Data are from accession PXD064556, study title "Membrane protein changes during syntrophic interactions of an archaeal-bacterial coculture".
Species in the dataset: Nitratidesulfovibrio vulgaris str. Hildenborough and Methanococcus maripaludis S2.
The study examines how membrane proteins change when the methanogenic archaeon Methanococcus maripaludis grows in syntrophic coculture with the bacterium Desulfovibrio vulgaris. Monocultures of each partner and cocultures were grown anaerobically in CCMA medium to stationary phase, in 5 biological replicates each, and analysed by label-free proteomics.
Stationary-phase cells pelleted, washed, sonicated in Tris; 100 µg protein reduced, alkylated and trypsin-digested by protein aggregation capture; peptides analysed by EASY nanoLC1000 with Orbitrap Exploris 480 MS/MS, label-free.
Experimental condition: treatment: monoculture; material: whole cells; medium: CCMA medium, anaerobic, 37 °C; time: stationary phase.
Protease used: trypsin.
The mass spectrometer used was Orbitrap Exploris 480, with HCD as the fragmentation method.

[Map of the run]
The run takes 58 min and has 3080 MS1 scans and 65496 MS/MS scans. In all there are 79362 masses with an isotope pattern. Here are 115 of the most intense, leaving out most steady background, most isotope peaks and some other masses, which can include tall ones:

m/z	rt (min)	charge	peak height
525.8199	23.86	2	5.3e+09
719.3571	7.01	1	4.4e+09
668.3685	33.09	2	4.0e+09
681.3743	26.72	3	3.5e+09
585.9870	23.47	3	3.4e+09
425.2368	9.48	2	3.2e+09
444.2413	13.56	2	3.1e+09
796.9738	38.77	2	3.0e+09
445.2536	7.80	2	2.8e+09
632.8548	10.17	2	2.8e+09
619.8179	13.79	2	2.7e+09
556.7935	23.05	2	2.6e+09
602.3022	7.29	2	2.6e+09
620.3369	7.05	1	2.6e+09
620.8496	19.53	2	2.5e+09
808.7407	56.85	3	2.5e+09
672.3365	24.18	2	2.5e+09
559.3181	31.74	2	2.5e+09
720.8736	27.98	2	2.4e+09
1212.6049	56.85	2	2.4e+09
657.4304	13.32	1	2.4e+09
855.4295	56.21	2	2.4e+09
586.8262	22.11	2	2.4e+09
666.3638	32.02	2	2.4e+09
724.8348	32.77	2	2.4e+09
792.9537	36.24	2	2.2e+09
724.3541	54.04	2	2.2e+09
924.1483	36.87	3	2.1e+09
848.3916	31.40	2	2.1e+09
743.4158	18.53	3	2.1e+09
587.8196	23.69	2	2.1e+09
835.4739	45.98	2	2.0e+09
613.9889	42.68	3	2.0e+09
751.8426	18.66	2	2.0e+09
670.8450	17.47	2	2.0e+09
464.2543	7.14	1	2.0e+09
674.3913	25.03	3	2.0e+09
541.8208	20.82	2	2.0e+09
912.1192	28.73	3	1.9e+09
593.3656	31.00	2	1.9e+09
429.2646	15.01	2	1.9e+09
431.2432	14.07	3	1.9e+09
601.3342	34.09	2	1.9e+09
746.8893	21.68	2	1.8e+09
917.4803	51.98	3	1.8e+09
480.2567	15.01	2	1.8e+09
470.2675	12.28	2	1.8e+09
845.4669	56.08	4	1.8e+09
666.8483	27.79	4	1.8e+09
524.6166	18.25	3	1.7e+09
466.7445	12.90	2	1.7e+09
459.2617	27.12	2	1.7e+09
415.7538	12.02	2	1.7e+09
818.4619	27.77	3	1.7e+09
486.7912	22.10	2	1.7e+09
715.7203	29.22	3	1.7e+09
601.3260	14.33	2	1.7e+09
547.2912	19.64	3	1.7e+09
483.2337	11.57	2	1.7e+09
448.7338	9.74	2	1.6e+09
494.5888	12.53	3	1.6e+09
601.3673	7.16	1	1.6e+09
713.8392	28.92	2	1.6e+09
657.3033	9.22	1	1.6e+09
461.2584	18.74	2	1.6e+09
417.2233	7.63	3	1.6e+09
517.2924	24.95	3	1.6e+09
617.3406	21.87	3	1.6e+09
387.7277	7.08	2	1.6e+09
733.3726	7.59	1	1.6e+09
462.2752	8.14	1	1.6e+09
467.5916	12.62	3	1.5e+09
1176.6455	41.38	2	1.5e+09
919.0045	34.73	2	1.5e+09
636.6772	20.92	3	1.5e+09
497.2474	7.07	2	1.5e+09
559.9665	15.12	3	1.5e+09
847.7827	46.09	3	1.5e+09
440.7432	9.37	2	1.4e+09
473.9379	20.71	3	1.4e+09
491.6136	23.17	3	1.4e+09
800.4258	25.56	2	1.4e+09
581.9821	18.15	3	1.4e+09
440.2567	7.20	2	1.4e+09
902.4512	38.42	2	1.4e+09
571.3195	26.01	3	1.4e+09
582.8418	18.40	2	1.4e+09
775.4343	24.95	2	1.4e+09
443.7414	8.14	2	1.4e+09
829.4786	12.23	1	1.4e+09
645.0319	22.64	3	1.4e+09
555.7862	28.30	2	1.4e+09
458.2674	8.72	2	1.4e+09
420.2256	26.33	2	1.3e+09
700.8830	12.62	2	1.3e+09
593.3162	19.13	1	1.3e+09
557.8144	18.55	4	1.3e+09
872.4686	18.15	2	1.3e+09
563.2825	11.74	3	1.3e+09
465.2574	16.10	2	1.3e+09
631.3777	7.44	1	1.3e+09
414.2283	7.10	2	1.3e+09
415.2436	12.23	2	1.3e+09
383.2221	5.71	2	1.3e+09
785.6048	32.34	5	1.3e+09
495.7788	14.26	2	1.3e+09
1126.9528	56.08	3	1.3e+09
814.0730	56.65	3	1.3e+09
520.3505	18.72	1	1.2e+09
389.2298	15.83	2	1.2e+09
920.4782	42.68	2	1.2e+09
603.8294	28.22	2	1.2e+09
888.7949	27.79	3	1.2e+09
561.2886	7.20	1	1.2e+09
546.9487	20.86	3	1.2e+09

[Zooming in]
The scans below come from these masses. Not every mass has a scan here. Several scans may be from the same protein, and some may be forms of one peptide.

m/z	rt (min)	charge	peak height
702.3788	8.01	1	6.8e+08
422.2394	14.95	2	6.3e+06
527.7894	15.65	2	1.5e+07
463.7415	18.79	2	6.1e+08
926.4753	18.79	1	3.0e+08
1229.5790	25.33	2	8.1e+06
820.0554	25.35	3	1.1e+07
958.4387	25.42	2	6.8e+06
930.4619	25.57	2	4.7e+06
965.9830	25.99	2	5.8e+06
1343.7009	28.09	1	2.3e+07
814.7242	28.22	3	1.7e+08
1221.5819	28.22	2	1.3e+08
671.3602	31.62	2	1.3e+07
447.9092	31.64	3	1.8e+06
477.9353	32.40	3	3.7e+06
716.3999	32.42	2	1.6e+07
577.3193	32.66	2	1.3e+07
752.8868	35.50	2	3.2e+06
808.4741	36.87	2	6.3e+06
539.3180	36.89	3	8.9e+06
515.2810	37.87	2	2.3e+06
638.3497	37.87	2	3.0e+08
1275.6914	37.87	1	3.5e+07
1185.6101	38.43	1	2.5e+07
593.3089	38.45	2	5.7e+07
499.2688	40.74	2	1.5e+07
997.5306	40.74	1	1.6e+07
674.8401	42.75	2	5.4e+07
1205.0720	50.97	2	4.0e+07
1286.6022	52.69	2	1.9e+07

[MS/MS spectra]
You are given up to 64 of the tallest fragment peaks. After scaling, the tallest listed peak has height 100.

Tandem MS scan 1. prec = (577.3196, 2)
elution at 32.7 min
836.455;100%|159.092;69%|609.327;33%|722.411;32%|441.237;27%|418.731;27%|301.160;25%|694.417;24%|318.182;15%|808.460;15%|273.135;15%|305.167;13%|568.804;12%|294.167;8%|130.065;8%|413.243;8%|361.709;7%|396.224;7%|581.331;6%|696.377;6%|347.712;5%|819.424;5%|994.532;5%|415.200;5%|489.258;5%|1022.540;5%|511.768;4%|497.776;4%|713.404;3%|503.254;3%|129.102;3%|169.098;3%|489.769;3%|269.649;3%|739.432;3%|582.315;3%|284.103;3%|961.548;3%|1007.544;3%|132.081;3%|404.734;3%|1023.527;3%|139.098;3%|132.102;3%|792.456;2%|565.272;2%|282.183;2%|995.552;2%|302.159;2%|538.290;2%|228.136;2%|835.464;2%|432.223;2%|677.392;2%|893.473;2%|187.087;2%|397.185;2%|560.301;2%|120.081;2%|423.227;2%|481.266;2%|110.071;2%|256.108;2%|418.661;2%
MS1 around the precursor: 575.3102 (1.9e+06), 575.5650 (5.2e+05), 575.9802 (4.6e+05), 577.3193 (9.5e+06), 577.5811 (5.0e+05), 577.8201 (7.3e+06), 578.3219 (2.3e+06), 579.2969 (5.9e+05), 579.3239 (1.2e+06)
Marked peaks: y(1) +L 132.102, y(2) +W 318.182, y(3) +N 432.223, y(6) +PAI 713.404, b(2) +RH 294.167, b(3) +F 441.237, b(4) +P 538.290, b(4)^2+ 269.649, b(5) +A 609.327, b(5)^2+ 305.167, b(6) +I 722.411, b(6)^2+ 361.709, b(7) +N 836.455, b(7)^2+ 418.731, b(8) +W 1022.540, b(8)^2+ 511.768, y(3)-NH3 415.200, y(6)-NH3 696.377, b(3)-H2O 423.227, b(7)-NH3 819.424, b(8)-NH3^2+ 503.254, a(3) 413.243, a(5) 581.331, a(6) 694.417, a(7) 808.460, precursor-NH3^2+ 568.804, int. PA 169.098, int. IN 228.136, int. PAI 282.183, int. PAIN 396.224, imm(H) 110.071, imm(F) 120.081, imm(W) 159.092
Candidate peptides:
- RHFPAINWL, 0.99

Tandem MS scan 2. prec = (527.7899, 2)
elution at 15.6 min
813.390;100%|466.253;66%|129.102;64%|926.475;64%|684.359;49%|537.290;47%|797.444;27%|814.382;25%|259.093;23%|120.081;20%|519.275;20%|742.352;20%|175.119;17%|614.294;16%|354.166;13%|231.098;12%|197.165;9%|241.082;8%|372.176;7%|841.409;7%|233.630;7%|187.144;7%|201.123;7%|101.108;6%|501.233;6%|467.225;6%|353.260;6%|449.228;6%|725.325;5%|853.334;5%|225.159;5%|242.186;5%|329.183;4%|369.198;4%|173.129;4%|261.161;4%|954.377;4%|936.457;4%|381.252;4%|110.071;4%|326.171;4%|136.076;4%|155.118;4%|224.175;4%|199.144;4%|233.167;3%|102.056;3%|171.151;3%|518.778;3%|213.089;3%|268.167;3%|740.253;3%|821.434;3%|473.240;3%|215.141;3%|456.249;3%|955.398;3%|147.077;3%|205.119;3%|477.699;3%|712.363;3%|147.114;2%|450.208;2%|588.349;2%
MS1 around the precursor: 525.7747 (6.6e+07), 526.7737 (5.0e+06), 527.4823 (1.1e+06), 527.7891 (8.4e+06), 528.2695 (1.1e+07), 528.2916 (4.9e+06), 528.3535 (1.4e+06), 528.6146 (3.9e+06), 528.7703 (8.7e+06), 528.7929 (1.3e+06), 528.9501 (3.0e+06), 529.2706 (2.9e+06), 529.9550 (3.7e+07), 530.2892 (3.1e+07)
Marked peaks: y(1) +R 175.119, y(3) +YE 467.225, y(4) +F 614.294, y(5) +Q 742.352, y(6) +A 813.390, y(7) +L 926.475, b(2) +KL 242.186, b(5) +AQF 588.349, y(5)-NH3 725.325, b(2)-H2O 224.175, b(2)-NH3 225.159, a(1) 101.108, precursor-H2O^2+ 518.778, precursor-NH3^2+ 519.275, imm(E) 102.056, imm(F) 120.081, imm(Y) 136.076
Candidate peptides:
- KLAQFYER, 0.99

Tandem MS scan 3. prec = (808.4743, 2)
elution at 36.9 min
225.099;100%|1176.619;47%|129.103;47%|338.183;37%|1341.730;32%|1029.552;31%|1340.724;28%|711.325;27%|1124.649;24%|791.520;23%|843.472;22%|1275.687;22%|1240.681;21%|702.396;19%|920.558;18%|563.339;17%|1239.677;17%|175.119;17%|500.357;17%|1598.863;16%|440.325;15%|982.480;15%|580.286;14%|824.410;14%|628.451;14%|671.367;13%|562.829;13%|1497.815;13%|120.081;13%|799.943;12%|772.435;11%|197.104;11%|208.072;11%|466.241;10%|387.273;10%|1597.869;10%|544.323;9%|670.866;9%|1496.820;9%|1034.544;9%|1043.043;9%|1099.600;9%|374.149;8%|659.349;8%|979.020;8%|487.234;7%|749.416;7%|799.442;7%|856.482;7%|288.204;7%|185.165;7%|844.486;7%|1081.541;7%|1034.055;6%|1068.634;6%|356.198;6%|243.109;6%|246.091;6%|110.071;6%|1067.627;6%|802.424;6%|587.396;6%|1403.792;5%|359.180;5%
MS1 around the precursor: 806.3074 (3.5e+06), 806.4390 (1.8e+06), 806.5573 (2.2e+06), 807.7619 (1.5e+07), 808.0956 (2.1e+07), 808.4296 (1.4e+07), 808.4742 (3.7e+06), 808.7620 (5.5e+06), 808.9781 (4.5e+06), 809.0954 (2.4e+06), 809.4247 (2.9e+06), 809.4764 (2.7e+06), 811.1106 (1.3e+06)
Marked peaks: y(1) +R 175.119, y(5) 544.323, y(6) +D 659.349, y(7) +L 772.435, y(8) +A 843.472, y(9) +W 1029.552, y(10) +F 1176.619, y(11) +V 1275.687, y(12) +K 1403.792, y(12)^2+ 702.396, b(4) 440.325, b(5) +F 587.396, b(11)-NH3 1240.681, a(2) 185.165, imm(F) 120.081
Candidate peptides:
- IVKVFWALDANLAR, 0.99
Likely co-fragmented peptide: SHIQNMITGVTDGFEYKLVIR/3 at m/z 807.76, with b(2) 225.099, y(2) 288.204, b(3) 338.183, y(3) 387.273, b(4) 466.241, y(4) 500.357, b(5) 580.286, y(5) 628.451, b(6) 711.325, y(6) 791.520, b(7) 824.410, y(7) 920.558, b(9) 982.480, y(8) 1067.627, y(9) 1124.649, y(10) 1239.677, y(11) 1340.724, y(13) 1496.820, y(14) 1597.869

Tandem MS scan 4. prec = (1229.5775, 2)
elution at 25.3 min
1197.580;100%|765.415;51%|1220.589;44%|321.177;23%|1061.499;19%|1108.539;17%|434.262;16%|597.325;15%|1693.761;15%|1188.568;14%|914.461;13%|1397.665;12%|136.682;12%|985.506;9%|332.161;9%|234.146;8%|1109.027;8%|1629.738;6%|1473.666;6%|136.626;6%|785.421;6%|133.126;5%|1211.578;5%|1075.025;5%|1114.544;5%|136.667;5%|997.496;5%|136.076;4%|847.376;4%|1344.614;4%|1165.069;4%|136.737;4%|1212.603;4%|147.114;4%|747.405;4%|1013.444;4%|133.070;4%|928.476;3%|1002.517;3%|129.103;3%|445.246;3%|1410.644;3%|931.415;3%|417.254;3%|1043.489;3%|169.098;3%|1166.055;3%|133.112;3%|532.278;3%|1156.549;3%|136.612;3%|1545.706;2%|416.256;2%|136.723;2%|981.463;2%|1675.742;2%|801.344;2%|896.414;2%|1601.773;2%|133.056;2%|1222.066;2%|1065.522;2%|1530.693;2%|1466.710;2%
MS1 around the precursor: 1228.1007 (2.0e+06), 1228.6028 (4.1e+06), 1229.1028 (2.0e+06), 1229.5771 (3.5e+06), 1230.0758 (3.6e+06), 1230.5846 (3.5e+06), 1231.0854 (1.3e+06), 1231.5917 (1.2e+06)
Marked peaks: y(1) +K 147.114, y(2) +S 234.146, y(3) +S 321.177, y(4) +L 434.262, y(5) +Y 597.325, y(7) +PA 765.415, y(8) +Y 928.476, y(9) +G 985.506, y(10) +E 1114.544, y(13) +PGE 1397.665, y(21)^2+ 1165.069, b(7) 785.421, b(8) +E 914.461, b(9) +M[Oxidation] 1061.499, b(12) +PGE 1344.614, b(13) +E 1473.666, b(14) +G 1530.693, b(15) +Y 1693.761, b(15)^2+ 847.376, b(17)^2+ +PA 931.415, y(1)-H2O 129.103, y(4)-H2O 416.256, y(7)-H2O 747.405, y(21)-NH3^2+ 1156.549, b(9)-CH4SO 997.496, b(9)-H2O 1043.489, b(11)-H2O 1197.580, b(15)-CH4SO 1629.738, b(15)-H2O 1675.742, precursor-H2O^2+ 1220.589, int. PA 169.098, int. YPA 332.161, int. PAYL 445.246, int. PAYLS 532.278, imm(Y) 136.076
Candidate peptides:
- EISGRLEEM[Oxidation]PGEEGYPAYLSSK, 0.99

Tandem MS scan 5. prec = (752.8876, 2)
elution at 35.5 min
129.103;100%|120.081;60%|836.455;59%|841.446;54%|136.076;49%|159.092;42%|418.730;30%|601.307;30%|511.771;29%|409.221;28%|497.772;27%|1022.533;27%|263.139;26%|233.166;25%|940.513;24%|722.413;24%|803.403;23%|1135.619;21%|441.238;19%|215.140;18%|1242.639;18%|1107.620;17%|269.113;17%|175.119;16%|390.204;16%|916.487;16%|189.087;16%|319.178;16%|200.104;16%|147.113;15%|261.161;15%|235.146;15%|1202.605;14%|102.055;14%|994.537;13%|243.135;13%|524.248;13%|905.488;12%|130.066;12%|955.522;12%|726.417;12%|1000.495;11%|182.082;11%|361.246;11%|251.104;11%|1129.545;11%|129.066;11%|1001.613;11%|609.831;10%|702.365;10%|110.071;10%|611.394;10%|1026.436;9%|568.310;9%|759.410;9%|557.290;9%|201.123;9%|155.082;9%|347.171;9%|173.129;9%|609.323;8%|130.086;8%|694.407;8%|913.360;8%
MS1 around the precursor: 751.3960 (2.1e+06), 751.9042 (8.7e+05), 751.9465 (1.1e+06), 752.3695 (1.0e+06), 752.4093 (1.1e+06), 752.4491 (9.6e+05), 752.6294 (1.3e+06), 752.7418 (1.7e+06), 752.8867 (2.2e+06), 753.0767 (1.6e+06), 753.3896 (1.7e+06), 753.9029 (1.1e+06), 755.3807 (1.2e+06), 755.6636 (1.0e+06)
Relative to scan 1, the neutral mass is about 351.14 Da heavier. Shared peaks include scan 1's b(3), b(5), b(6), b(7), b(7)^2+, b(8) and b(8)^2+.
Marked peaks: y(1) +Y 182.082, y(2) +S 269.113, b(3) +RHF 441.238, b(5) +PA 609.323, b(6) +I 722.413, b(7) +N 836.455, b(7)^2+ 418.730, b(8) +W 1022.533, b(8)^2+ 511.771, b(9) +L 1135.619, b(9)^2+ 568.310, y(2)-H2O 251.104, b(10)-H2O^2+ 609.831, a(8) 994.537, a(9) 1107.620, imm(H) 110.071, imm(F) 120.081, imm(Y) 136.076, imm(W) 159.092
Candidate peptides:
- RHFPAINWLTSY, 0.99

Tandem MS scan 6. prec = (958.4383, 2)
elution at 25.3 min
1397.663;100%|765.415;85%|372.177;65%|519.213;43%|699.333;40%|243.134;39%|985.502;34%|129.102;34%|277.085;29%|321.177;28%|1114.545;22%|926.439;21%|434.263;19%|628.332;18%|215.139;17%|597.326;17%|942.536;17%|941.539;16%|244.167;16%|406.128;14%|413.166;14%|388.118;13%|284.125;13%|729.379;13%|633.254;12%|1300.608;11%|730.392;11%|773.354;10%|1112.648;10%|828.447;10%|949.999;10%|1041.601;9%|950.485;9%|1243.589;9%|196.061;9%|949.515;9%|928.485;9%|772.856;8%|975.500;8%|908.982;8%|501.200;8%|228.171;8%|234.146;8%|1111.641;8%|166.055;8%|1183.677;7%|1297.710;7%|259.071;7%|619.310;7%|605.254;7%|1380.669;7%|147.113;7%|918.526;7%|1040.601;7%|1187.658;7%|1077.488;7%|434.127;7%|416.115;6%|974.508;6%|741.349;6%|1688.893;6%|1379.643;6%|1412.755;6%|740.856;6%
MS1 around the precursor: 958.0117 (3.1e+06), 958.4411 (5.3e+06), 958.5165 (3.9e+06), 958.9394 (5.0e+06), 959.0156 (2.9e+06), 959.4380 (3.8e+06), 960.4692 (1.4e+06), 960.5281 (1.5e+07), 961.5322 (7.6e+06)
Compared with scan 4, this peptide measures about 542.28 Da lighter. Shared peaks include scan 4's y(3), y(4), y(5), y(7), y(8), y(9), y(10) and y(13). Moved by the same mass: that scan's b(8) to 372.177 (b(3) here), b(9) to 519.213 (b(4) here).
Marked peaks: y(1) +K 147.113, y(2) +S 234.146, y(3) +S 321.177, y(4) +L 434.263, y(5) +Y 597.326, y(7) +PA 765.415, y(8) +Y 928.485, y(9) +G 985.502, y(10) +E 1114.545, y(11) +E 1243.589, y(12) +G 1300.608, y(13) +P 1397.663, y(13)^2+ 699.333, y(14)^2+ +M[Oxidation] 772.856, b(2) +LE 243.134, b(3) +E 372.177, b(4) +M[Oxidation] 519.213, y(1)-H2O 129.102, y(13)-H2O 1379.643, y(14)-CH4SO^2+ 740.856, b(4)-H2O 501.200, a(2) 215.139, precursor-CH4SO^2+ 926.439, int. EM[Oxidation] 277.085, int. PGE 284.125, int. EEM[Oxidation]-H2O 388.118, int. EEM[Oxidation] 406.128, int. PGEE 413.166, int. PGEEGY 633.254, y(14)^2+ iso1 773.354
Candidate peptides:
- LEEM[Oxidation]PGEEGYPAYLSSK, 0.99
Likely co-fragmented peptide: VKFEDNAAVIVTPEGTPK/2 at m/z 958.01, with b(2) 228.171, y(2) 244.167, b(5) 619.310, y(6) 628.332, y(7) 729.379, y(8) 828.447, y(9) 941.539, y(10) 1040.601, y(11) 1111.641

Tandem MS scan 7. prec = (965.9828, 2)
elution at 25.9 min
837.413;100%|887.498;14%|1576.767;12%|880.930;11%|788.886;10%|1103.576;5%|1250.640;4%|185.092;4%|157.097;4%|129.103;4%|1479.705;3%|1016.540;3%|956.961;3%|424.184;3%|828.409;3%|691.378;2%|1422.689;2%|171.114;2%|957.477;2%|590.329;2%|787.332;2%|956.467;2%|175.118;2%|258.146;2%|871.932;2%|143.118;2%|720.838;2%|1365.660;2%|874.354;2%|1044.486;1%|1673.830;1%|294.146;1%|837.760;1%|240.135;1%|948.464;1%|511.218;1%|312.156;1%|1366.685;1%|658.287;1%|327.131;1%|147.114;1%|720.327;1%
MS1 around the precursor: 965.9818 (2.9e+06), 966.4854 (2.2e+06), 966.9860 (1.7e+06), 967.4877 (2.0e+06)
Marked peaks: y(1) +R 175.118, y(5) 590.329, y(6) +T 691.378, y(8) +PV 887.498, y(9) +E 1016.540, y(10) +S 1103.576, y(11) +F 1250.640, y(12) +D 1365.660, y(13) +G 1422.689, y(14) +G 1479.705, y(15) +P 1576.767, y(15)^2+ 788.886, y(16) +P 1673.830, y(16)^2+ 837.413, y(17)^2+ +S 880.930, b(2) +AV 171.114, b(3) +S 258.146, y(16)-H2O^2+ 828.409, y(17)-H2O^2+ 871.932, b(3)-H2O 240.135, a(2) 143.118, precursor-NH3^2+ 957.477, int. SP-CO 157.097, int. SP 185.092, int. PGGD 327.131, int. PPGGD 424.184
Candidate peptides:
- AVSPPGGDFSEPVTSNTLR, 0.99

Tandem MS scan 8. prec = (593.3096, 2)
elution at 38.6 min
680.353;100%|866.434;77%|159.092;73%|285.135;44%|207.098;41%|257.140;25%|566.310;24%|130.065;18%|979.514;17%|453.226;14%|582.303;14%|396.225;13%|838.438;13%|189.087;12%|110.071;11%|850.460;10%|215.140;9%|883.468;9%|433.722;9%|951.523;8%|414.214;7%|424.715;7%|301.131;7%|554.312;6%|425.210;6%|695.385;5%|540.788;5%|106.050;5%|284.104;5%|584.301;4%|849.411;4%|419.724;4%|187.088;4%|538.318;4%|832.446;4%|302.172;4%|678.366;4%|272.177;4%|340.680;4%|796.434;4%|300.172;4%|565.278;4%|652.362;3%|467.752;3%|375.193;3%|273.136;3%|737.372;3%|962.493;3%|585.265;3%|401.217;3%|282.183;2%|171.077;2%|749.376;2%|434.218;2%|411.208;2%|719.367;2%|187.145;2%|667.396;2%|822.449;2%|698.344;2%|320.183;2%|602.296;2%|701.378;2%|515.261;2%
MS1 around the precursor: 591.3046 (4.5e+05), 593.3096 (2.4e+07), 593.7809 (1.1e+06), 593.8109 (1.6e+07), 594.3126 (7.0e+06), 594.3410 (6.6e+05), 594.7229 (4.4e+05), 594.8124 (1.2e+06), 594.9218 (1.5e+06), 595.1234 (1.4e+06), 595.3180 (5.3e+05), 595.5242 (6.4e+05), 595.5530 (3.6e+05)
Marked peaks: y(1) +S 106.050, y(2) +T 207.098, y(3) +L 320.183, b(2) +HF 285.135, b(4) +PA 453.226, b(5) +I 566.310, b(6) +N 680.353, b(6)^2+ 340.680, b(7) +W 866.434, b(7)^2+ 433.722, b(8) +L 979.514, b(9)^2+ +T 540.788, y(2)-H2O 189.087, y(3)-H2O 302.172, y(5)-H2O 602.296, y(8)-H2O 883.468, b(7)-NH3 849.411, b(7)-H2O^2+ 424.715, b(7)-NH3^2+ 425.210, b(8)-NH3 962.493, a(2) 257.140, a(5) 538.318, a(6) 652.362, a(7) 838.438, a(8) 951.523, precursor-H2O^2+ 584.301, int. LT-CO 187.145, int. LT 215.140, int. WL-CO 272.177, int. NW-CO 273.136, int. PAI 282.183, int. WL 300.172, int. NW 301.131, int. PAIN 396.225, int. WLT 401.217, int. INW 414.214, int. NWLT 515.261, int. PAINW 582.303, int. PAINWL 695.385, imm(H) 110.071, imm(W) 159.092
Candidate peptides:
- HFPAINWLTS, 0.99

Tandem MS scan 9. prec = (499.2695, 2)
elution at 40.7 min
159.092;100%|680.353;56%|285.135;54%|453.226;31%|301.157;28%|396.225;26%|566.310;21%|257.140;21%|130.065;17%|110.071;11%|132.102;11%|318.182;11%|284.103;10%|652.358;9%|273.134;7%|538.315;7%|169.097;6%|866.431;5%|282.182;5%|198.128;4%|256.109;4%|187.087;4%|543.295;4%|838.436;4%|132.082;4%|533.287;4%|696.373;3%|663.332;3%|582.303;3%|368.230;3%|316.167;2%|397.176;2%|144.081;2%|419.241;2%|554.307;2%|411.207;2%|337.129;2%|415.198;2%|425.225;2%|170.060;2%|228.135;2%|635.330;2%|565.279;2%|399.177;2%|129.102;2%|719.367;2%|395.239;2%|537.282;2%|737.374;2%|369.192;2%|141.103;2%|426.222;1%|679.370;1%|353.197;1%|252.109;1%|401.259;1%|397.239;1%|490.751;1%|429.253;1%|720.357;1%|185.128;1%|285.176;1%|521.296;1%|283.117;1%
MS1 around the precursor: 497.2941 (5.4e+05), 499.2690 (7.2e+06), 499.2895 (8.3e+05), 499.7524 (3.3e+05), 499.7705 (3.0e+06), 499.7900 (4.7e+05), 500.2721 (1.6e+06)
Compared with scan 1, the neutral mass is about 156.10 Da lighter. Shared peaks include scan 1's y(1) and y(2). Moved by the same mass: scan 1's b(3) to 285.135 (b(2) here), b(5) to 453.226 (b(4) here), b(6) to 566.310 (b(5) here), b(7) to 680.353 (b(6) here), b(8) to 866.431 (b(7) here).
Marked peaks: y(1) +L 132.102, y(2) +W 318.182, b(2) +HF 285.135, b(4) +PA 453.226, b(5) +I 566.310, b(6) +N 680.353, b(7) +W 866.431, y(3)-NH3 415.198, y(6)-NH3 696.373, b(6)-NH3 663.332, a(2) 257.140, a(5) 538.315, a(6) 652.358, a(7) 838.436, precursor-NH3^2+ 490.751, int. PA-CO 141.103, int. PA 169.097, int. AI 185.128, int. IN 228.135, int. PAI 282.182, int. FPA 316.167, int. PAIN 396.225, int. FPAI 429.253, int. PAINW 582.303, imm(H) 110.071, imm(W) 159.092
Candidate peptides:
- HFPAINWL, 0.98

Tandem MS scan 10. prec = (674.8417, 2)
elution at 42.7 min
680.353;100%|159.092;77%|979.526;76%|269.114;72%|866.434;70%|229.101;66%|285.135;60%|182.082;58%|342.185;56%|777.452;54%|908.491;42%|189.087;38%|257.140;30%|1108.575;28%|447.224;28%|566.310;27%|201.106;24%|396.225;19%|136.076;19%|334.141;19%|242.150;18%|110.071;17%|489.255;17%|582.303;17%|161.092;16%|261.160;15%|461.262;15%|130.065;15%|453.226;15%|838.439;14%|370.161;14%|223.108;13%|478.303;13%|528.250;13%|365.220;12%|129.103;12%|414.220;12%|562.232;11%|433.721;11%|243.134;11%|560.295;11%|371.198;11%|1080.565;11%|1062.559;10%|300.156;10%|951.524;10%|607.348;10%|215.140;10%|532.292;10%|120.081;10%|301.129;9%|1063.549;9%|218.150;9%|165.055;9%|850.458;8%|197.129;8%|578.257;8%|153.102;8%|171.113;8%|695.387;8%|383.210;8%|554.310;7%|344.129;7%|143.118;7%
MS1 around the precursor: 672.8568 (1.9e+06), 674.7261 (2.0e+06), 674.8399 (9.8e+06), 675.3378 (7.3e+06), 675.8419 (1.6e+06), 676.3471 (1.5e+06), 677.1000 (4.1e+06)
Relative to scan 5, the neutral mass is about 156.09 Da lighter. Shared peaks include scan 5's y(1) and y(2). Moved by the same mass, divided by the ion's charge: scan 5's b(5) to 453.226 (b(4) here), b(6) to 566.310 (b(5) here), b(7) to 680.353 (b(6) here), b(8) to 866.434 (b(7) here), b(8)^2+ to 433.721 (b(7)^2+ here).
Marked peaks: y(1) +Y 182.082, y(2) +S 269.114, y(3) +T 370.161, b(2) +HF 285.135, b(4) +PA 453.226, b(5) +I 566.310, b(6) +N 680.353, b(7) +W 866.434, b(7)^2+ 433.721, b(9) +LT 1080.565, b(9)-H2O 1062.559, a(2) 257.140, a(7) 838.439, int. TS-CO 161.092, int. TS 189.087, int. LT-H2O 197.129, int. LT 215.140, int. NW 301.129, int. PAIN 396.225, int. PAINW 582.303, int. PAINWL 695.387, imm(H) 110.071, imm(F) 120.081, imm(Y) 136.076, imm(W) 159.092
Candidate peptides:
- HFPAINWLTSY, 0.99

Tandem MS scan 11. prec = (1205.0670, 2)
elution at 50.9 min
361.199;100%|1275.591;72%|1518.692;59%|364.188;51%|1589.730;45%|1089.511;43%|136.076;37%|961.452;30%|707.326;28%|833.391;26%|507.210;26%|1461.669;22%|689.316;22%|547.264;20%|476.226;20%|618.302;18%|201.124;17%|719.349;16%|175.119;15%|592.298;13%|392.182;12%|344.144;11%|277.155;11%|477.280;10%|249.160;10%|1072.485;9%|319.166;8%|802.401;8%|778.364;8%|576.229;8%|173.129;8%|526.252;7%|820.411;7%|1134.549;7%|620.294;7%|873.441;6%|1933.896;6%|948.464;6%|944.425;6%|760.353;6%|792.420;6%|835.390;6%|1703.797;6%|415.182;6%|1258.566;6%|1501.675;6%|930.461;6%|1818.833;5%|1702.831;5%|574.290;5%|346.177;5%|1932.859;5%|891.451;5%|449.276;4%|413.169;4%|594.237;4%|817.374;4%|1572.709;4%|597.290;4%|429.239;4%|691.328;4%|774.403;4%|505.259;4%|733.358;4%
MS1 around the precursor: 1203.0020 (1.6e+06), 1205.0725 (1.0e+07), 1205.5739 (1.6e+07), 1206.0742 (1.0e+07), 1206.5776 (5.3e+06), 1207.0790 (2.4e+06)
Marked peaks: y(1) +R 175.119, y(2) +W 361.199, y(3) +D 476.226, y(4) +A 547.264, y(5) +A 618.302, y(6) +T 719.349, y(7) +N 833.391, y(8) +Q 961.452, y(9) +Q 1089.511, y(10) +W 1275.591, y(11) +W 1461.669, y(12) +G 1518.692, y(13) +A 1589.730, y(16) +DDI 1932.859, b(2) +SL 201.124, b(3) +Y 364.188, b(5) +ID 592.298, b(6) +D 707.326, b(7) +I 820.411, b(8) +A 891.451, b(9) +G 948.464, b(10) +W 1134.549, y(8)-NH3 944.425, y(9)-NH3 1072.485, y(10)-NH3 1258.566, y(12)-NH3 1501.675, y(13)-NH3 1572.709, b(3)-H2O 346.177, b(5)-H2O 574.290, b(6)-H2O 689.316, b(7)-H2O 802.401, b(8)-H2O 873.441, b(9)-H2O 930.461, a(2) 173.129, a(7) 792.420, int. LY-CO 249.160, int. LY 277.155, int. IDD 344.144, int. YID 392.182, int. DDIA 415.182, int. YIDD 507.210, imm(Y) 136.076
Candidate peptides:
- SLYIDDIAGWWQQNTAADWR, 0.99

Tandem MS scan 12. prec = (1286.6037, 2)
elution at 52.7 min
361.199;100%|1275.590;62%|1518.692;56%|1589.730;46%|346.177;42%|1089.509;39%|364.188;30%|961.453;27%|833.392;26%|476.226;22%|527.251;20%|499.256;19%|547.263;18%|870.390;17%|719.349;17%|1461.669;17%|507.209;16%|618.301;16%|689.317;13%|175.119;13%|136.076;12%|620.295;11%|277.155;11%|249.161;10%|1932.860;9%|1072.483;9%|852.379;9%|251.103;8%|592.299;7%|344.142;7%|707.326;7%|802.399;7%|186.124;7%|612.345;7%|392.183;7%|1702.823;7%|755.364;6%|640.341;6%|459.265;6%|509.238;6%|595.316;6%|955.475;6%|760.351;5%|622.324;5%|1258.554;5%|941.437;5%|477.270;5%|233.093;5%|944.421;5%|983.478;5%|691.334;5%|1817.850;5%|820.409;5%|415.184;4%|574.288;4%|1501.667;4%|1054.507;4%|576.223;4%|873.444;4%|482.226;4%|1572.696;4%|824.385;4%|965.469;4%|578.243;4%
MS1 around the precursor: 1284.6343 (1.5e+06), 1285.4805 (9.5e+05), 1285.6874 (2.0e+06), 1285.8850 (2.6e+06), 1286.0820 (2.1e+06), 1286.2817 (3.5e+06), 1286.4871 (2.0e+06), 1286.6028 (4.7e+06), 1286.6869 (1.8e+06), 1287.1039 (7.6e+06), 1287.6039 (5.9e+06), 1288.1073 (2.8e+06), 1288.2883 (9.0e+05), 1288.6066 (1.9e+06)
Against scan 11, the neutral mass is about 163.07 Da heavier. Shared peaks include that scan's y(7), y(8), y(9), y(10), y(11), y(12), y(13) and y(16). Moved by the same mass: that scan's b(2) to 364.188 (b(3) here), b(3) to 527.251 (b(4) here), b(5) to 755.364 (b(6) here), b(6) to 870.390 (b(7) here), b(7) to 983.478 (b(8) here).
Marked peaks: y(1) +R 175.119, y(2) +W 361.199, y(3) +D 476.226, y(4) +A 547.263, y(5) +A 618.301, y(6) +T 719.349, y(7) +N 833.392, y(8) +Q 961.453, y(9) +Q 1089.509, y(10) +W 1275.590, y(11) +W 1461.669, y(12) +G 1518.692, y(13) +A 1589.730, y(14) +I 1702.823, y(15) +D 1817.850, y(16) +D 1932.860, b(2) +YS 251.103, b(3) +L 364.188, b(4) +Y 527.251, b(5) +I 640.341, b(6) +D 755.364, b(7) +D 870.390, b(8) +I 983.478, b(9) +A 1054.507, y(8)-NH3 944.421, y(9)-NH3 1072.483, y(10)-NH3 1258.554, y(12)-NH3 1501.667, y(13)-NH3 1572.696, b(2)-H2O 233.093, b(3)-H2O 346.177, b(4)-H2O 509.238, b(5)-H2O 622.324, b(7)-H2O 852.379, b(8)-H2O 965.469, a(4) 499.256, a(5) 612.345, a(8) 955.475, int. LY-CO 249.161, int. LY 277.155, int. YID 392.183, int. DDIA 415.184, int. SLYI 477.270, int. YIDD 507.209, imm(Y) 136.076
Candidate peptides:
- YSLYIDDIAGWWQQNTAADWR, 0.99

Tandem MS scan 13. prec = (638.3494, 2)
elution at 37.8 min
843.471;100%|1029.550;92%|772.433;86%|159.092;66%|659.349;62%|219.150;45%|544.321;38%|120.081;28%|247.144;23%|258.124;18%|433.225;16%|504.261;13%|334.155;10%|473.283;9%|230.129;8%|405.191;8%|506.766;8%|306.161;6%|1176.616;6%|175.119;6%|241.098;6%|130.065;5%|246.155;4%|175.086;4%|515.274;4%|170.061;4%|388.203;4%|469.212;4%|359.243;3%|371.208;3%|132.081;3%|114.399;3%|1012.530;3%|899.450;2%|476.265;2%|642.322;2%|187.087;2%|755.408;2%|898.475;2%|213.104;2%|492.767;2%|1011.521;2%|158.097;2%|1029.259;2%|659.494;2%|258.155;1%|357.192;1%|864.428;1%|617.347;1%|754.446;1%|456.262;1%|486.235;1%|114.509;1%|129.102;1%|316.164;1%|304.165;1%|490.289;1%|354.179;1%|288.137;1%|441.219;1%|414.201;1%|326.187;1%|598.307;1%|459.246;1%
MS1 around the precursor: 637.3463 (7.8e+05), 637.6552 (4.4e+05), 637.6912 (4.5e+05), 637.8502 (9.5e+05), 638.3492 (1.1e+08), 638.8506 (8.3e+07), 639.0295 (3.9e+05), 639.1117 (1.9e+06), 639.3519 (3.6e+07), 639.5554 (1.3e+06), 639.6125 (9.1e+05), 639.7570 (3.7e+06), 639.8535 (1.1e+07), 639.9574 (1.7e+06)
Against scan 3, this peptide measures about 340.25 Da lighter. The peaks in common include scan 3's y(1), y(5), y(6), y(7), y(8), y(9) and y(10). Moved by the same mass: that scan's b(5) to 247.144 (b(2) here).
Marked peaks: y(1) +R 175.119, y(2) +A 246.155, y(3) +L 359.243, y(4) +N 473.283, y(5) +A 544.321, y(6) +D 659.349, y(7) +L 772.433, y(8) +A 843.471, y(9) +W 1029.550, y(9)^2+ 515.274, y(10) +F 1176.616, b(2) +VF 247.144, b(3) +W 433.225, b(4) +A 504.261, b(5) +L 617.347, y(4)-NH3 456.262, y(6)-NH3 642.322, y(7)-NH3 755.408, y(9)-NH3^2+ 506.766, b(8)-H2O 899.450, b(9)-H2O 1012.530, a(2) 219.150, a(4) 476.265, int. WA-CO 230.129, int. WA 258.124, int. FW-CO 306.161, int. FW 334.155, int. WAL 371.208, int. FWA 405.191, int. LDAN 414.201, int. WALD 486.235, imm(F) 120.081, imm(W) 159.092
Candidate peptides:
- VFWALDANLAR, 0.99

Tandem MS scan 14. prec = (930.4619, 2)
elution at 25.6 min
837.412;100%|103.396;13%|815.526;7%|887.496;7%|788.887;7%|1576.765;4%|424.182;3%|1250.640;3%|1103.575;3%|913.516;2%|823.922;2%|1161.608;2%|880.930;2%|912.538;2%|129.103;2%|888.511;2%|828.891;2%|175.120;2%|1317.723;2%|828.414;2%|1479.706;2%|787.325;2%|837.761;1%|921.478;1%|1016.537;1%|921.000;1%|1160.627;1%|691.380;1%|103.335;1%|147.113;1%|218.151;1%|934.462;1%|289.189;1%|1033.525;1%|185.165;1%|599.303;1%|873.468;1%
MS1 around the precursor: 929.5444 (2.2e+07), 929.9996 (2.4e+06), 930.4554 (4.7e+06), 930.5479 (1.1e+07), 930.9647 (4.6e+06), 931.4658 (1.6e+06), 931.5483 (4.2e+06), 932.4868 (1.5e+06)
Compared with scan 7, the neutral mass is about 71.04 Da lighter. Shared peaks include scan 7's y(9), y(10), y(11), y(14), y(15), y(15)^2+, y(16)^2+ and y(17)^2+.
Marked peaks: y(1) +R 175.120, y(6) 691.380, y(8) +PV 887.496, y(9) +E 1016.537, y(10) +S 1103.575, y(11) +F 1250.640, y(14) +GGD 1479.706, y(15) +P 1576.765, y(15)^2+ 788.887, y(16)^2+ +P 837.412, y(17)^2+ +S 880.930, y(16)-H2O^2+ 828.414, int. PPGGD 424.182
Candidate peptides:
- VSPPGGDFSEPVTSNTLR, 0.99

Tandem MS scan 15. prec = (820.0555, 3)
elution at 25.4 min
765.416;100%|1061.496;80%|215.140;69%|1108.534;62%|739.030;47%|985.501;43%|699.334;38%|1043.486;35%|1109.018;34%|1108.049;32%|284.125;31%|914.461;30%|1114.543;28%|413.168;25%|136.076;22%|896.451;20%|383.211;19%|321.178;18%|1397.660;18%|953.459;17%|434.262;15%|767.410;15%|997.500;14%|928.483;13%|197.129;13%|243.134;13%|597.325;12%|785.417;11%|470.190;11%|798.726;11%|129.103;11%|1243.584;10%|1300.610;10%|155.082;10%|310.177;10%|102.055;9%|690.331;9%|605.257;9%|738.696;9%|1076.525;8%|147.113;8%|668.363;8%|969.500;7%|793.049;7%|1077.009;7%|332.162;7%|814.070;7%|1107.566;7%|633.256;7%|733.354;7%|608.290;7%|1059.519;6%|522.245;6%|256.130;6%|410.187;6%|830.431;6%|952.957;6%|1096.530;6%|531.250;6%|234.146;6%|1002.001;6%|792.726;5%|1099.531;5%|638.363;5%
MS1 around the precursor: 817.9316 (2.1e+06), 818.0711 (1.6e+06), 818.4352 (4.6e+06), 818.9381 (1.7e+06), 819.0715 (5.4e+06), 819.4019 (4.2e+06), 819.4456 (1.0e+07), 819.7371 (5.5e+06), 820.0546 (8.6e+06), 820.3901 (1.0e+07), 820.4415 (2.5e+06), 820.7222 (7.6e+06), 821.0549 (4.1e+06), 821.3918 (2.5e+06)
Same neutral mass as scan 4, at another charge and at about the same time. The peaks in common include scan 4's y(3), y(4), y(5), y(7), y(8), y(9), y(10) and y(13).
Marked peaks: y(1) +K 147.113, y(2) +S 234.146, y(3) +S 321.178, y(4) +L 434.262, y(5) +Y 597.325, y(6) +A 668.363, y(7) +P 765.416, y(7)^2+ 383.211, y(8) +Y 928.483, y(9) +G 985.501, y(10) +E 1114.543, y(11) +E 1243.584, y(12) +G 1300.610, y(13) +P 1397.660, y(13)^2+ 699.334, b(2) +EI 243.134, b(7) 785.417, b(8) +E 914.461, b(9) +M[Oxidation] 1061.496, b(9)^2+ 531.250, b(11)^2+ +PG 608.290, y(1)-H2O 129.103, y(10)-H2O 1096.530, y(13)-H2O^2+ 690.331, b(6)-H2O 638.363, b(7)-H2O 767.410, b(8)-H2O 896.451, b(9)-CH4SO 997.500, b(9)-H2O 1043.486, b(9)-H2O^2+ 522.245, a(1) 102.055, a(2) 215.140, precursor-CH4SO^3+ 798.726, int. PG 155.082, int. PGE 284.125, int. YPA 332.162, int. PGEE 413.168, int. PGEEG 470.190, int. PGEEGY 633.256, imm(Y) 136.076
Candidate peptides:
- EISGRLEEM[Oxidation]PGEEGYPAYLSSK, 0.99

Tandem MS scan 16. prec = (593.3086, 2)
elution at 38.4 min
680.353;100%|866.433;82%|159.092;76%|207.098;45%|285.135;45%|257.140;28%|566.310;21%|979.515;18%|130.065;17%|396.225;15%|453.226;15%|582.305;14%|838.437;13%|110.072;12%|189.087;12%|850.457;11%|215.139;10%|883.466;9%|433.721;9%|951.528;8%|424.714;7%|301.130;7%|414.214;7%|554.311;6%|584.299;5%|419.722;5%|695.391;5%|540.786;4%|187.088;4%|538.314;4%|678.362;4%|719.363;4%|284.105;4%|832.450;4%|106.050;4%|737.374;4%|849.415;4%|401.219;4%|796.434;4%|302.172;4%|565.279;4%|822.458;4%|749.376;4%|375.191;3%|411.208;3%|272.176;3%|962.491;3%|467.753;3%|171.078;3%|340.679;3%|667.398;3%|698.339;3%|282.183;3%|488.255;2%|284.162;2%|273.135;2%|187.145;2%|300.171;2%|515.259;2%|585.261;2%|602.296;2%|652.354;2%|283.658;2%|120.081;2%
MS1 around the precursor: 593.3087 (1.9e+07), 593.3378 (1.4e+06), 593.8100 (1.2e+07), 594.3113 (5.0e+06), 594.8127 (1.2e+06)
Same precursor as scan 8 and at about the same time. Shared peaks include that scan's b(6), b(6)^2+, b(7), b(7)^2+, b(8), b(9)^2+, y(1) and y(2).
Marked peaks: y(1) +S 106.050, y(2) +T 207.098, b(2) +HF 285.135, b(4) +PA 453.226, b(5) +I 566.310, b(5)^2+ 283.658, b(6) +N 680.353, b(6)^2+ 340.679, b(7) +W 866.433, b(7)^2+ 433.721, b(8) +L 979.515, b(9)^2+ +T 540.786, y(2)-H2O 189.087, y(3)-H2O 302.172, y(4)-H2O 488.255, y(5)-H2O 602.296, y(8)-H2O 883.466, b(7)-H2O^2+ 424.714, b(8)-NH3 962.491, a(2) 257.140, a(5) 538.314, a(6) 652.354, a(7) 838.437, a(8) 951.528, precursor-H2O^2+ 584.299, int. LT-CO 187.145, int. LT 215.139, int. WL-CO 272.176, int. NW-CO 273.135, int. PAI 282.183, int. WL 300.171, int. NW 301.130, int. PAIN 396.225, int. WLT 401.219, int. INW 414.214, int. NWLT 515.259, int. PAINW 582.305, int. PAINWL 695.391, imm(H) 110.072, imm(F) 120.081, imm(W) 159.092
Candidate peptides:
- HFPAINWLTS, 0.99

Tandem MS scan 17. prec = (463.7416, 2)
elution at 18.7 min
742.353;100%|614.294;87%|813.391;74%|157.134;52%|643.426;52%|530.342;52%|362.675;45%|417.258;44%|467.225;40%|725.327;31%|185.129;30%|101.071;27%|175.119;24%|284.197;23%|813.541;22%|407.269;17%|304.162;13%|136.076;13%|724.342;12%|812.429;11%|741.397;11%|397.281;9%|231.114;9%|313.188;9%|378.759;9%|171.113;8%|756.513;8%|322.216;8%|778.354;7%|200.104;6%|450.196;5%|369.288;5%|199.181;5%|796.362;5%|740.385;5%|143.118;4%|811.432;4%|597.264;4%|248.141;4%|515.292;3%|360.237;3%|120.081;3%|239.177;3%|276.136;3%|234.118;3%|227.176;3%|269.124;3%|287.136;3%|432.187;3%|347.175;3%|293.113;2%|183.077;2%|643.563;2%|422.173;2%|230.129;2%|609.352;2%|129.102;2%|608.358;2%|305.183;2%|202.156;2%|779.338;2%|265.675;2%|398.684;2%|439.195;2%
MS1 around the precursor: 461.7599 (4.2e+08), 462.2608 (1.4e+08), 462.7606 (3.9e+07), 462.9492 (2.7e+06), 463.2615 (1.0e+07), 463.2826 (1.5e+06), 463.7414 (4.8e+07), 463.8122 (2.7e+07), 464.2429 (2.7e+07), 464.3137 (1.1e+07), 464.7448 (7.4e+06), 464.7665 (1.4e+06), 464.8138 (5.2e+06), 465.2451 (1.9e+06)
Against scan 2, the neutral mass is about 128.10 Da lighter. Recurring here: that scan's y(1), y(3), y(4), y(5) and y(6).
Marked peaks: y(1) +R 175.119, y(2) +E 304.162, y(3) +Y 467.225, y(4) +F 614.294, y(5) +Q 742.353, y(6) +A 813.391, b(2) +LA 185.129, b(3) +Q 313.188, y(2)-NH3 287.136, y(3)-NH3 450.196, y(4)-NH3 597.264, y(5)-H2O 724.342, y(5)-NH3 725.327, y(5)-H2O^2+ 362.675, y(6)-NH3 796.362, y(6)-NH3^2+ 398.684, a(2) 157.134, int. AQ 200.104, int. QF-CO 248.141, int. QF 276.136, int. YE 293.113, int. QFY 439.195, imm(Q) 101.071, imm(F) 120.081, imm(Y) 136.076
Candidate peptides:
- LAQFYER, 0.99
Likely co-fragmented peptide: IGILIGGKR/2 at m/z 463.81, with b(2) 171.113, b(3) 284.197, y(3) 360.237, b(4) 397.281, y(4) 417.258, y(5) 530.342, y(6) 643.426, y(7) 756.513

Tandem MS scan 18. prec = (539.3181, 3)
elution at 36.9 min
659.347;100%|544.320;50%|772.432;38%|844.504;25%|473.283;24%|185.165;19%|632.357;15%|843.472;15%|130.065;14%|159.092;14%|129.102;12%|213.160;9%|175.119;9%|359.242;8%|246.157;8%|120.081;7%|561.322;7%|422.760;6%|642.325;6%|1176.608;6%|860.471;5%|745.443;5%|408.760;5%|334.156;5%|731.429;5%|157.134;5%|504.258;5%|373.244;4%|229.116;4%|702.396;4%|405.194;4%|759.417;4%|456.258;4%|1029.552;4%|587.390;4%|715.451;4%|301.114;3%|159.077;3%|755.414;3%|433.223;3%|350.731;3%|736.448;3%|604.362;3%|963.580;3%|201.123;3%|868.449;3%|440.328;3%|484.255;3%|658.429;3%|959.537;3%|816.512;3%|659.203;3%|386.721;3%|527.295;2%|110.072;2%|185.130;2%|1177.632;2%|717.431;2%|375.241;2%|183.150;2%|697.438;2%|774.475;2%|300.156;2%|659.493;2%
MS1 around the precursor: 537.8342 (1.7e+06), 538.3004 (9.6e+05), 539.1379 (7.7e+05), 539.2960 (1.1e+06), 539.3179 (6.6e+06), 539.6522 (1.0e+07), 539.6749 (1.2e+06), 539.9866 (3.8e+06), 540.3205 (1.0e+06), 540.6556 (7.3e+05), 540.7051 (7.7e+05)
The same neutral mass as scan 3, at another charge and at about the same time. Recurring here: that scan's y(1), y(5), y(6), y(7), y(8), y(9), y(10) and y(12)^2+.
Marked peaks: y(1) +R 175.119, y(2) +A 246.157, y(3) +L 359.242, y(4) +N 473.283, y(5) +A 544.320, y(6) +D 659.347, y(7) +L 772.432, y(7)^2+ 386.721, y(8) +A 843.472, y(9) +W 1029.552, y(10) +F 1176.608, y(12)^2+ +KV 702.396, b(2) +IV 213.160, b(4) +KV 440.328, b(5) +F 587.390, b(7) +WA 844.504, b(7)^2+ 422.760, y(4)-NH3 456.258, y(5)-NH3 527.295, y(6)-NH3 642.325, y(7)-NH3 755.414, a(2) 185.165, a(7) 816.512, int. AL-CO 157.134, int. AL 185.130, int. ALD 300.156, int. DAN 301.114, int. FW 334.156, int. KVF 375.241, int. FWA 405.194, int. VFW 433.223, int. VFWA 504.258, int. KVFW 561.322, imm(F) 120.081, imm(W) 159.092
Candidate peptides:
- IVKVFWALDANLAR, 0.99

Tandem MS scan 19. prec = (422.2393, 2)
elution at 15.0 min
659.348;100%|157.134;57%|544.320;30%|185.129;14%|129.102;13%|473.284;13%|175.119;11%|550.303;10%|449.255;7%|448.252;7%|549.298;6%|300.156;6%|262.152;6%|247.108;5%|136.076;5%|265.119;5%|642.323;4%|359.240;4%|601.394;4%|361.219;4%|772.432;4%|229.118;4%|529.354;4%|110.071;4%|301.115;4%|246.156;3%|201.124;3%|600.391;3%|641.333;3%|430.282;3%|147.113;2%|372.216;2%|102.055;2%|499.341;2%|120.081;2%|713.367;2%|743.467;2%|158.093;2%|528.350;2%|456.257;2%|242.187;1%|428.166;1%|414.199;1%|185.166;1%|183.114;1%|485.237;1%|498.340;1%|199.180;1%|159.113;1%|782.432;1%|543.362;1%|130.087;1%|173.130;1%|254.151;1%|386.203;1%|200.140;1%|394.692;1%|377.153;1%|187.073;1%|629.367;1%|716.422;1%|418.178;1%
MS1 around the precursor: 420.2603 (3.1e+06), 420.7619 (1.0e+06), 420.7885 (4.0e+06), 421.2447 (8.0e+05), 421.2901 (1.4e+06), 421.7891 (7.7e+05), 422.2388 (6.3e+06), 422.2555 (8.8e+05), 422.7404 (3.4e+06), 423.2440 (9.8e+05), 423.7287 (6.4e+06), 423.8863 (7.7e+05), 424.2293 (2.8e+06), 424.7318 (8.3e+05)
Against scan 13, this peptide measures about 432.22 Da lighter. The peaks in common include that scan's y(1), y(2), y(3), y(4), y(5), y(6) and y(7). Shifted by that mass: scan 13's b(5) to 185.129 (b(2) here).
Marked peaks: y(1) +R 175.119, y(2) +A 246.156, y(3) +L 359.240, y(4) +N 473.284, y(5) +A 544.320, y(6) +D 659.348, y(7) +L 772.432, b(2) +AL 185.129, b(3) +D 300.156, b(5) +AN 485.237, y(1)-NH3 158.093, y(4)-NH3 456.257, y(6)-H2O 641.333, y(6)-NH3 642.323, a(2) 157.134, int. DA 187.073, int. LD-CO 201.124, int. LD 229.118, int. DAN 301.115, int. LDAN 414.199
Candidate peptides:
- ALDANLAR, 0.99

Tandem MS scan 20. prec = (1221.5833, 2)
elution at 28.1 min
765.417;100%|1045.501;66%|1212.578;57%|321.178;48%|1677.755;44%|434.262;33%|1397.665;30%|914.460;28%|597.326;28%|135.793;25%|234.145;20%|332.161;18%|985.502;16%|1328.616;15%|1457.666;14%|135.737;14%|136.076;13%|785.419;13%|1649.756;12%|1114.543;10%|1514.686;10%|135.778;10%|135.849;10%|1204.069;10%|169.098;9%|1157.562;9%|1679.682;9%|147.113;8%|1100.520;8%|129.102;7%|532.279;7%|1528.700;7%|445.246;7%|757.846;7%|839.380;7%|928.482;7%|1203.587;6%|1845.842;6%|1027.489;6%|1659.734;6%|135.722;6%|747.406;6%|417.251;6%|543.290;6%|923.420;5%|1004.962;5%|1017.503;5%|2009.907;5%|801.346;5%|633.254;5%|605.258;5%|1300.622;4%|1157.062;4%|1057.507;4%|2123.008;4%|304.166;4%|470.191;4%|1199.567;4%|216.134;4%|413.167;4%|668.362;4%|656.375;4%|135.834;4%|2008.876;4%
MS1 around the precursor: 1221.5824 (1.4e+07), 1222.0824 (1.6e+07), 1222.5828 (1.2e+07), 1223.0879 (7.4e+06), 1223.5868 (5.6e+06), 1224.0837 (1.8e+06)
Compared with scan 4, this peptide measures about 15.99 Da lighter. Shared peaks include that scan's y(3), y(4), y(5), y(7), y(8), y(9), y(10) and y(13). Moved by the same mass: scan 4's b(9) to 1045.501, b(12) to 1328.616, b(13) to 1457.666, b(14) to 1514.686, b(15) to 1677.755.
Marked peaks: y(1) +K 147.113, y(2) +S 234.145, y(3) +S 321.178, y(4) +L 434.262, y(5) +Y 597.326, y(6) +A 668.362, y(7) +P 765.417, y(8) +Y 928.482, y(9) +G 985.502, y(10) +E 1114.543, y(12) +GE 1300.622, y(13) +P 1397.665, y(14) +M 1528.700, y(20)^2+ 1100.520, y(21)^2+ +I 1157.062, b(5) 543.290, b(6) +L 656.375, b(7) +E 785.419, b(8) +E 914.460, b(9) +M 1045.501, b(11) +PG 1199.567, b(12) +E 1328.616, b(13) +E 1457.666, b(14) +G 1514.686, b(14)^2+ 757.846, b(15) +Y 1677.755, b(15)^2+ 839.380, b(17) +PA 1845.842, b(17)^2+ 923.420, b(18)^2+ +Y 1004.962, y(1)-H2O 129.102, y(2)-H2O 216.134, y(7)-H2O 747.406, b(9)-H2O 1027.489, b(15)-H2O 1659.734, a(9) 1017.503, a(15) 1649.756, precursor-H2O^2+ 1212.578, int. PA 169.098, int. YPA 332.161, int. PGEE 413.167, int. PAYL 445.246, int. PGEEG 470.191, int. PAYLS 532.279, int. PGEEGY 633.254, imm(Y) 136.076, y(21)^2+ iso1 1157.562
Candidate peptides:
- EISGRLEEMPGEEGYPAYLSSK, 0.99

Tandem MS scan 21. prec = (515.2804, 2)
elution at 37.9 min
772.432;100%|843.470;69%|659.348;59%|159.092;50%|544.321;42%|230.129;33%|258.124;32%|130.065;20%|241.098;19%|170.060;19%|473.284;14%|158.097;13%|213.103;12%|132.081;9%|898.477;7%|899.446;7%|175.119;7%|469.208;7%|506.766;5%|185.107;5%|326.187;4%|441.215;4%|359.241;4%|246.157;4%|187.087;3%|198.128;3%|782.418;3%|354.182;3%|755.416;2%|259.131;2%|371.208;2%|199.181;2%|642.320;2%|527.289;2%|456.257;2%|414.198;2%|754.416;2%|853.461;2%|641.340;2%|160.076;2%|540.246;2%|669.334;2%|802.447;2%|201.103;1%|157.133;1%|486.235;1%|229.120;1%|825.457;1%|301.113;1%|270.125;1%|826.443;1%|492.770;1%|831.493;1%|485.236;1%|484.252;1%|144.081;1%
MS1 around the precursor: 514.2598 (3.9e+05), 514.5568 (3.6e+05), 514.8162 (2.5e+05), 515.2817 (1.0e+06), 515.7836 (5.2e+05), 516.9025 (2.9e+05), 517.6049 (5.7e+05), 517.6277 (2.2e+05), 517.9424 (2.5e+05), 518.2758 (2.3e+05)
Compared with scan 19, the neutral mass is about 186.08 Da heavier. Shared peaks include scan 19's y(1), y(2), y(3), y(4), y(5), y(6) and y(7). Moved by the same mass: scan 19's b(2) to 371.208 (b(3) here), b(3) to 486.235 (b(4) here).
Marked peaks: y(1) +R 175.119, y(2) +A 246.157, y(3) +L 359.241, y(4) +N 473.284, y(5) +A 544.321, y(6) +D 659.348, y(7) +L 772.432, y(8) +A 843.470, b(2) +WA 258.124, b(3) +L 371.208, b(4) +D 486.235, y(4)-NH3 456.257, y(5)-NH3 527.289, y(6)-H2O 641.340, y(6)-NH3 642.320, y(7)-H2O 754.416, y(8)-H2O 825.457, y(8)-NH3 826.443, a(2) 230.129, precursor-NH3^2+ 506.766, int. LD 229.120, int. DAN 301.113, int. LDAN 414.198, imm(W) 159.092
Candidate peptides:
- WALDANLAR, 0.99

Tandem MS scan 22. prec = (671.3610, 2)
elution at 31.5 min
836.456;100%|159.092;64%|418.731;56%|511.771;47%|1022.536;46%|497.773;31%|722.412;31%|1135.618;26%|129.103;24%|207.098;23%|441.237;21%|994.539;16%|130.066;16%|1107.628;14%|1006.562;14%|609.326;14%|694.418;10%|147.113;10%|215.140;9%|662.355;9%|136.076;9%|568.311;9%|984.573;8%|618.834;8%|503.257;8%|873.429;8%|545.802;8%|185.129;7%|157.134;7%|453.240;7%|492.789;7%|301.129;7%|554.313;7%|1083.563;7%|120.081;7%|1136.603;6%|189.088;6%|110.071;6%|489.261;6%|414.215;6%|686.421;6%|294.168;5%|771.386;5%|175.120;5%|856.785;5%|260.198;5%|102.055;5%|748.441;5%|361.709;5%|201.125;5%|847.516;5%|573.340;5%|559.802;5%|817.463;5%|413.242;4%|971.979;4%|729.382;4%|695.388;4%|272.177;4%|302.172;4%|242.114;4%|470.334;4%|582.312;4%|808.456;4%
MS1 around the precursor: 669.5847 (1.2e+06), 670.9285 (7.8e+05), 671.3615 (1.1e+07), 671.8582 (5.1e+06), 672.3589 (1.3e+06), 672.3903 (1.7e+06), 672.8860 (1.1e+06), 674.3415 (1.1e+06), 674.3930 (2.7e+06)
Relative to scan 8, this peptide measures about 156.10 Da heavier. The peaks in common include that scan's y(2). Moved by the same mass, divided by the ion's charge: scan 8's b(2) to 441.237 (b(3) here), b(4) to 609.326 (b(5) here), b(5) to 722.412 (b(6) here), b(6) to 836.456 (b(7) here), b(6)^2+ to 418.731 (b(7)^2+ here).
Marked peaks: y(2) +TS 207.098, b(2) +RH 294.168, b(3) +F 441.237, b(5) +PA 609.326, b(6) +I 722.412, b(6)^2+ 361.709, b(7) +N 836.456, b(7)^2+ 418.731, b(8) +W 1022.536, b(8)^2+ 511.771, b(9) +L 1135.618, b(9)^2+ 568.311, b(10)^2+ +T 618.834, y(2)-H2O 189.088, y(3)-H2O 302.172, b(8)-NH3^2+ 503.257, b(9)-NH3^2+ 559.802, a(3) 413.242, a(6) 694.418, a(7) 808.456, a(8) 994.539, a(9) 1107.628, precursor-H2O^2+ 662.355, int. AI-CO 157.134, int. AI 185.129, int. LT 215.140, int. NW 301.129, int. INW 414.215, int. PAINWL 695.388, imm(H) 110.071, imm(F) 120.081, imm(W) 159.092
Candidate peptides:
- RHFPAINWLTS, 0.99

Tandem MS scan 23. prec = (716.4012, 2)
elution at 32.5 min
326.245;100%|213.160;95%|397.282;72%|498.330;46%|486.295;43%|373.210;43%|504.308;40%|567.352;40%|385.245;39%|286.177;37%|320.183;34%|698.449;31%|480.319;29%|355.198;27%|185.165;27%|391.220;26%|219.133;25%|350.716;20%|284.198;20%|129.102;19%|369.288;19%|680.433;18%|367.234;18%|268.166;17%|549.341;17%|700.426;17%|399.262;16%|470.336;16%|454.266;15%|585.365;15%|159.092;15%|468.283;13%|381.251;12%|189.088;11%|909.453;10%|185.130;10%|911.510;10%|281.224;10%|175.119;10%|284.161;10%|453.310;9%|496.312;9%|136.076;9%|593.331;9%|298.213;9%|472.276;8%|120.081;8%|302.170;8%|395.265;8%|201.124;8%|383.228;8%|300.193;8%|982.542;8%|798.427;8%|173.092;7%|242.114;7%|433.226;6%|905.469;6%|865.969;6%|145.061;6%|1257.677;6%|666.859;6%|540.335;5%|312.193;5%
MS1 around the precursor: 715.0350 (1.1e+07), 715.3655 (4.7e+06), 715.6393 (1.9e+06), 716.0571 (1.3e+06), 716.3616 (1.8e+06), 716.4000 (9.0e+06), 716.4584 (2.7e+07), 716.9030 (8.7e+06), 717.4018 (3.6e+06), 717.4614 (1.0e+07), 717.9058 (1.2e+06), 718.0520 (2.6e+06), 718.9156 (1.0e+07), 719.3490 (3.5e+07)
Relative to scan 13, the neutral mass is about 156.10 Da heavier. The peaks in common include that scan's b(3) and y(1). Moved by the same mass, divided by the ion's charge: scan 13's y(5) to 700.426 (y(6) here), y(9)^2+ to 593.331 (y(10)^2+ here).
Marked peaks: y(1) +R 175.119, y(6) 700.426, y(6)^2+ 350.716, y(10)^2+ 593.331, y(11)^2+ +F 666.859, b(3) +VFW 433.226, b(11) 1257.677, y(7)-NH3 798.427, y(8)-NH3 911.510, y(9)-NH3 982.542, imm(F) 120.081, imm(W) 159.092
Candidate peptides:
- VFWALDANLARR, 0.90

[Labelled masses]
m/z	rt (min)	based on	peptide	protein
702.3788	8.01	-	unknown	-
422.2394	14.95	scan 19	ALDANLAR	atpA
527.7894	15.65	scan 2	KLAQFYER	atpA
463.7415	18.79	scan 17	LAQFYER	atpA
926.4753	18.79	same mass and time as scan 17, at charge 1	LAQFYER	atpA
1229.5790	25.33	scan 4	EISGRLEEM[Oxidation]PGEEGYPAYLSSK	atpA
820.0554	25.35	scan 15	EISGRLEEM[Oxidation]PGEEGYPAYLSSK	atpA
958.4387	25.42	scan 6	LEEM[Oxidation]PGEEGYPAYLSSK	atpA
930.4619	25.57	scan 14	VSPPGGDFSEPVTSNTLR	atpA
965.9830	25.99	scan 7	AVSPPGGDFSEPVTSNTLR	atpA
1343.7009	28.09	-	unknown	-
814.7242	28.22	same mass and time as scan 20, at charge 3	EISGRLEEMPGEEGYPAYLSSK	atpA
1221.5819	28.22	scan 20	EISGRLEEMPGEEGYPAYLSSK	atpA
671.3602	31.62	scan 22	RHFPAINWLTS	atpA
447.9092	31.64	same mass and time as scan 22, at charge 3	RHFPAINWLTS	atpA
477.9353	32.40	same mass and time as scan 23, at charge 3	VFWALDANLARR	atpA
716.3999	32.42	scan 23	VFWALDANLARR	atpA
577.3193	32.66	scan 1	RHFPAINWL	atpA
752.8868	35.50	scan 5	RHFPAINWLTSY	atpA
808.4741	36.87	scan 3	IVKVFWALDANLAR	atpA
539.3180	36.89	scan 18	IVKVFWALDANLAR	atpA
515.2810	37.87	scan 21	WALDANLAR	atpA
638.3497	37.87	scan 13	VFWALDANLAR	atpA
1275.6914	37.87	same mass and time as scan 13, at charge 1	VFWALDANLAR	atpA
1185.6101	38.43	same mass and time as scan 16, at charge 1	HFPAINWLTS	atpA
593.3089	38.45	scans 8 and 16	HFPAINWLTS	atpA
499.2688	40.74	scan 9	HFPAINWL	atpA
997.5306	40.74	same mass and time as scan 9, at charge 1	HFPAINWL	atpA
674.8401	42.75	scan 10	HFPAINWLTSY	atpA
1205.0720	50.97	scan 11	SLYIDDIAGWWQQNTAADWR	atpA
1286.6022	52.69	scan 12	YSLYIDDIAGWWQQNTAADWR	atpA

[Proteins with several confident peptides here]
- Scans 1, 2, 3, 4, 5, 6, 7, 8, 9, 10, 11, 12, 13, 14, 15, 16, 17, 18, 19, 20, 21, 22 and 23: 19 peptides of A-type ATP synthase subunit A (atpA, Q6LYE7). These scans cover residues 340-368 and 389-454 of its 586 residues.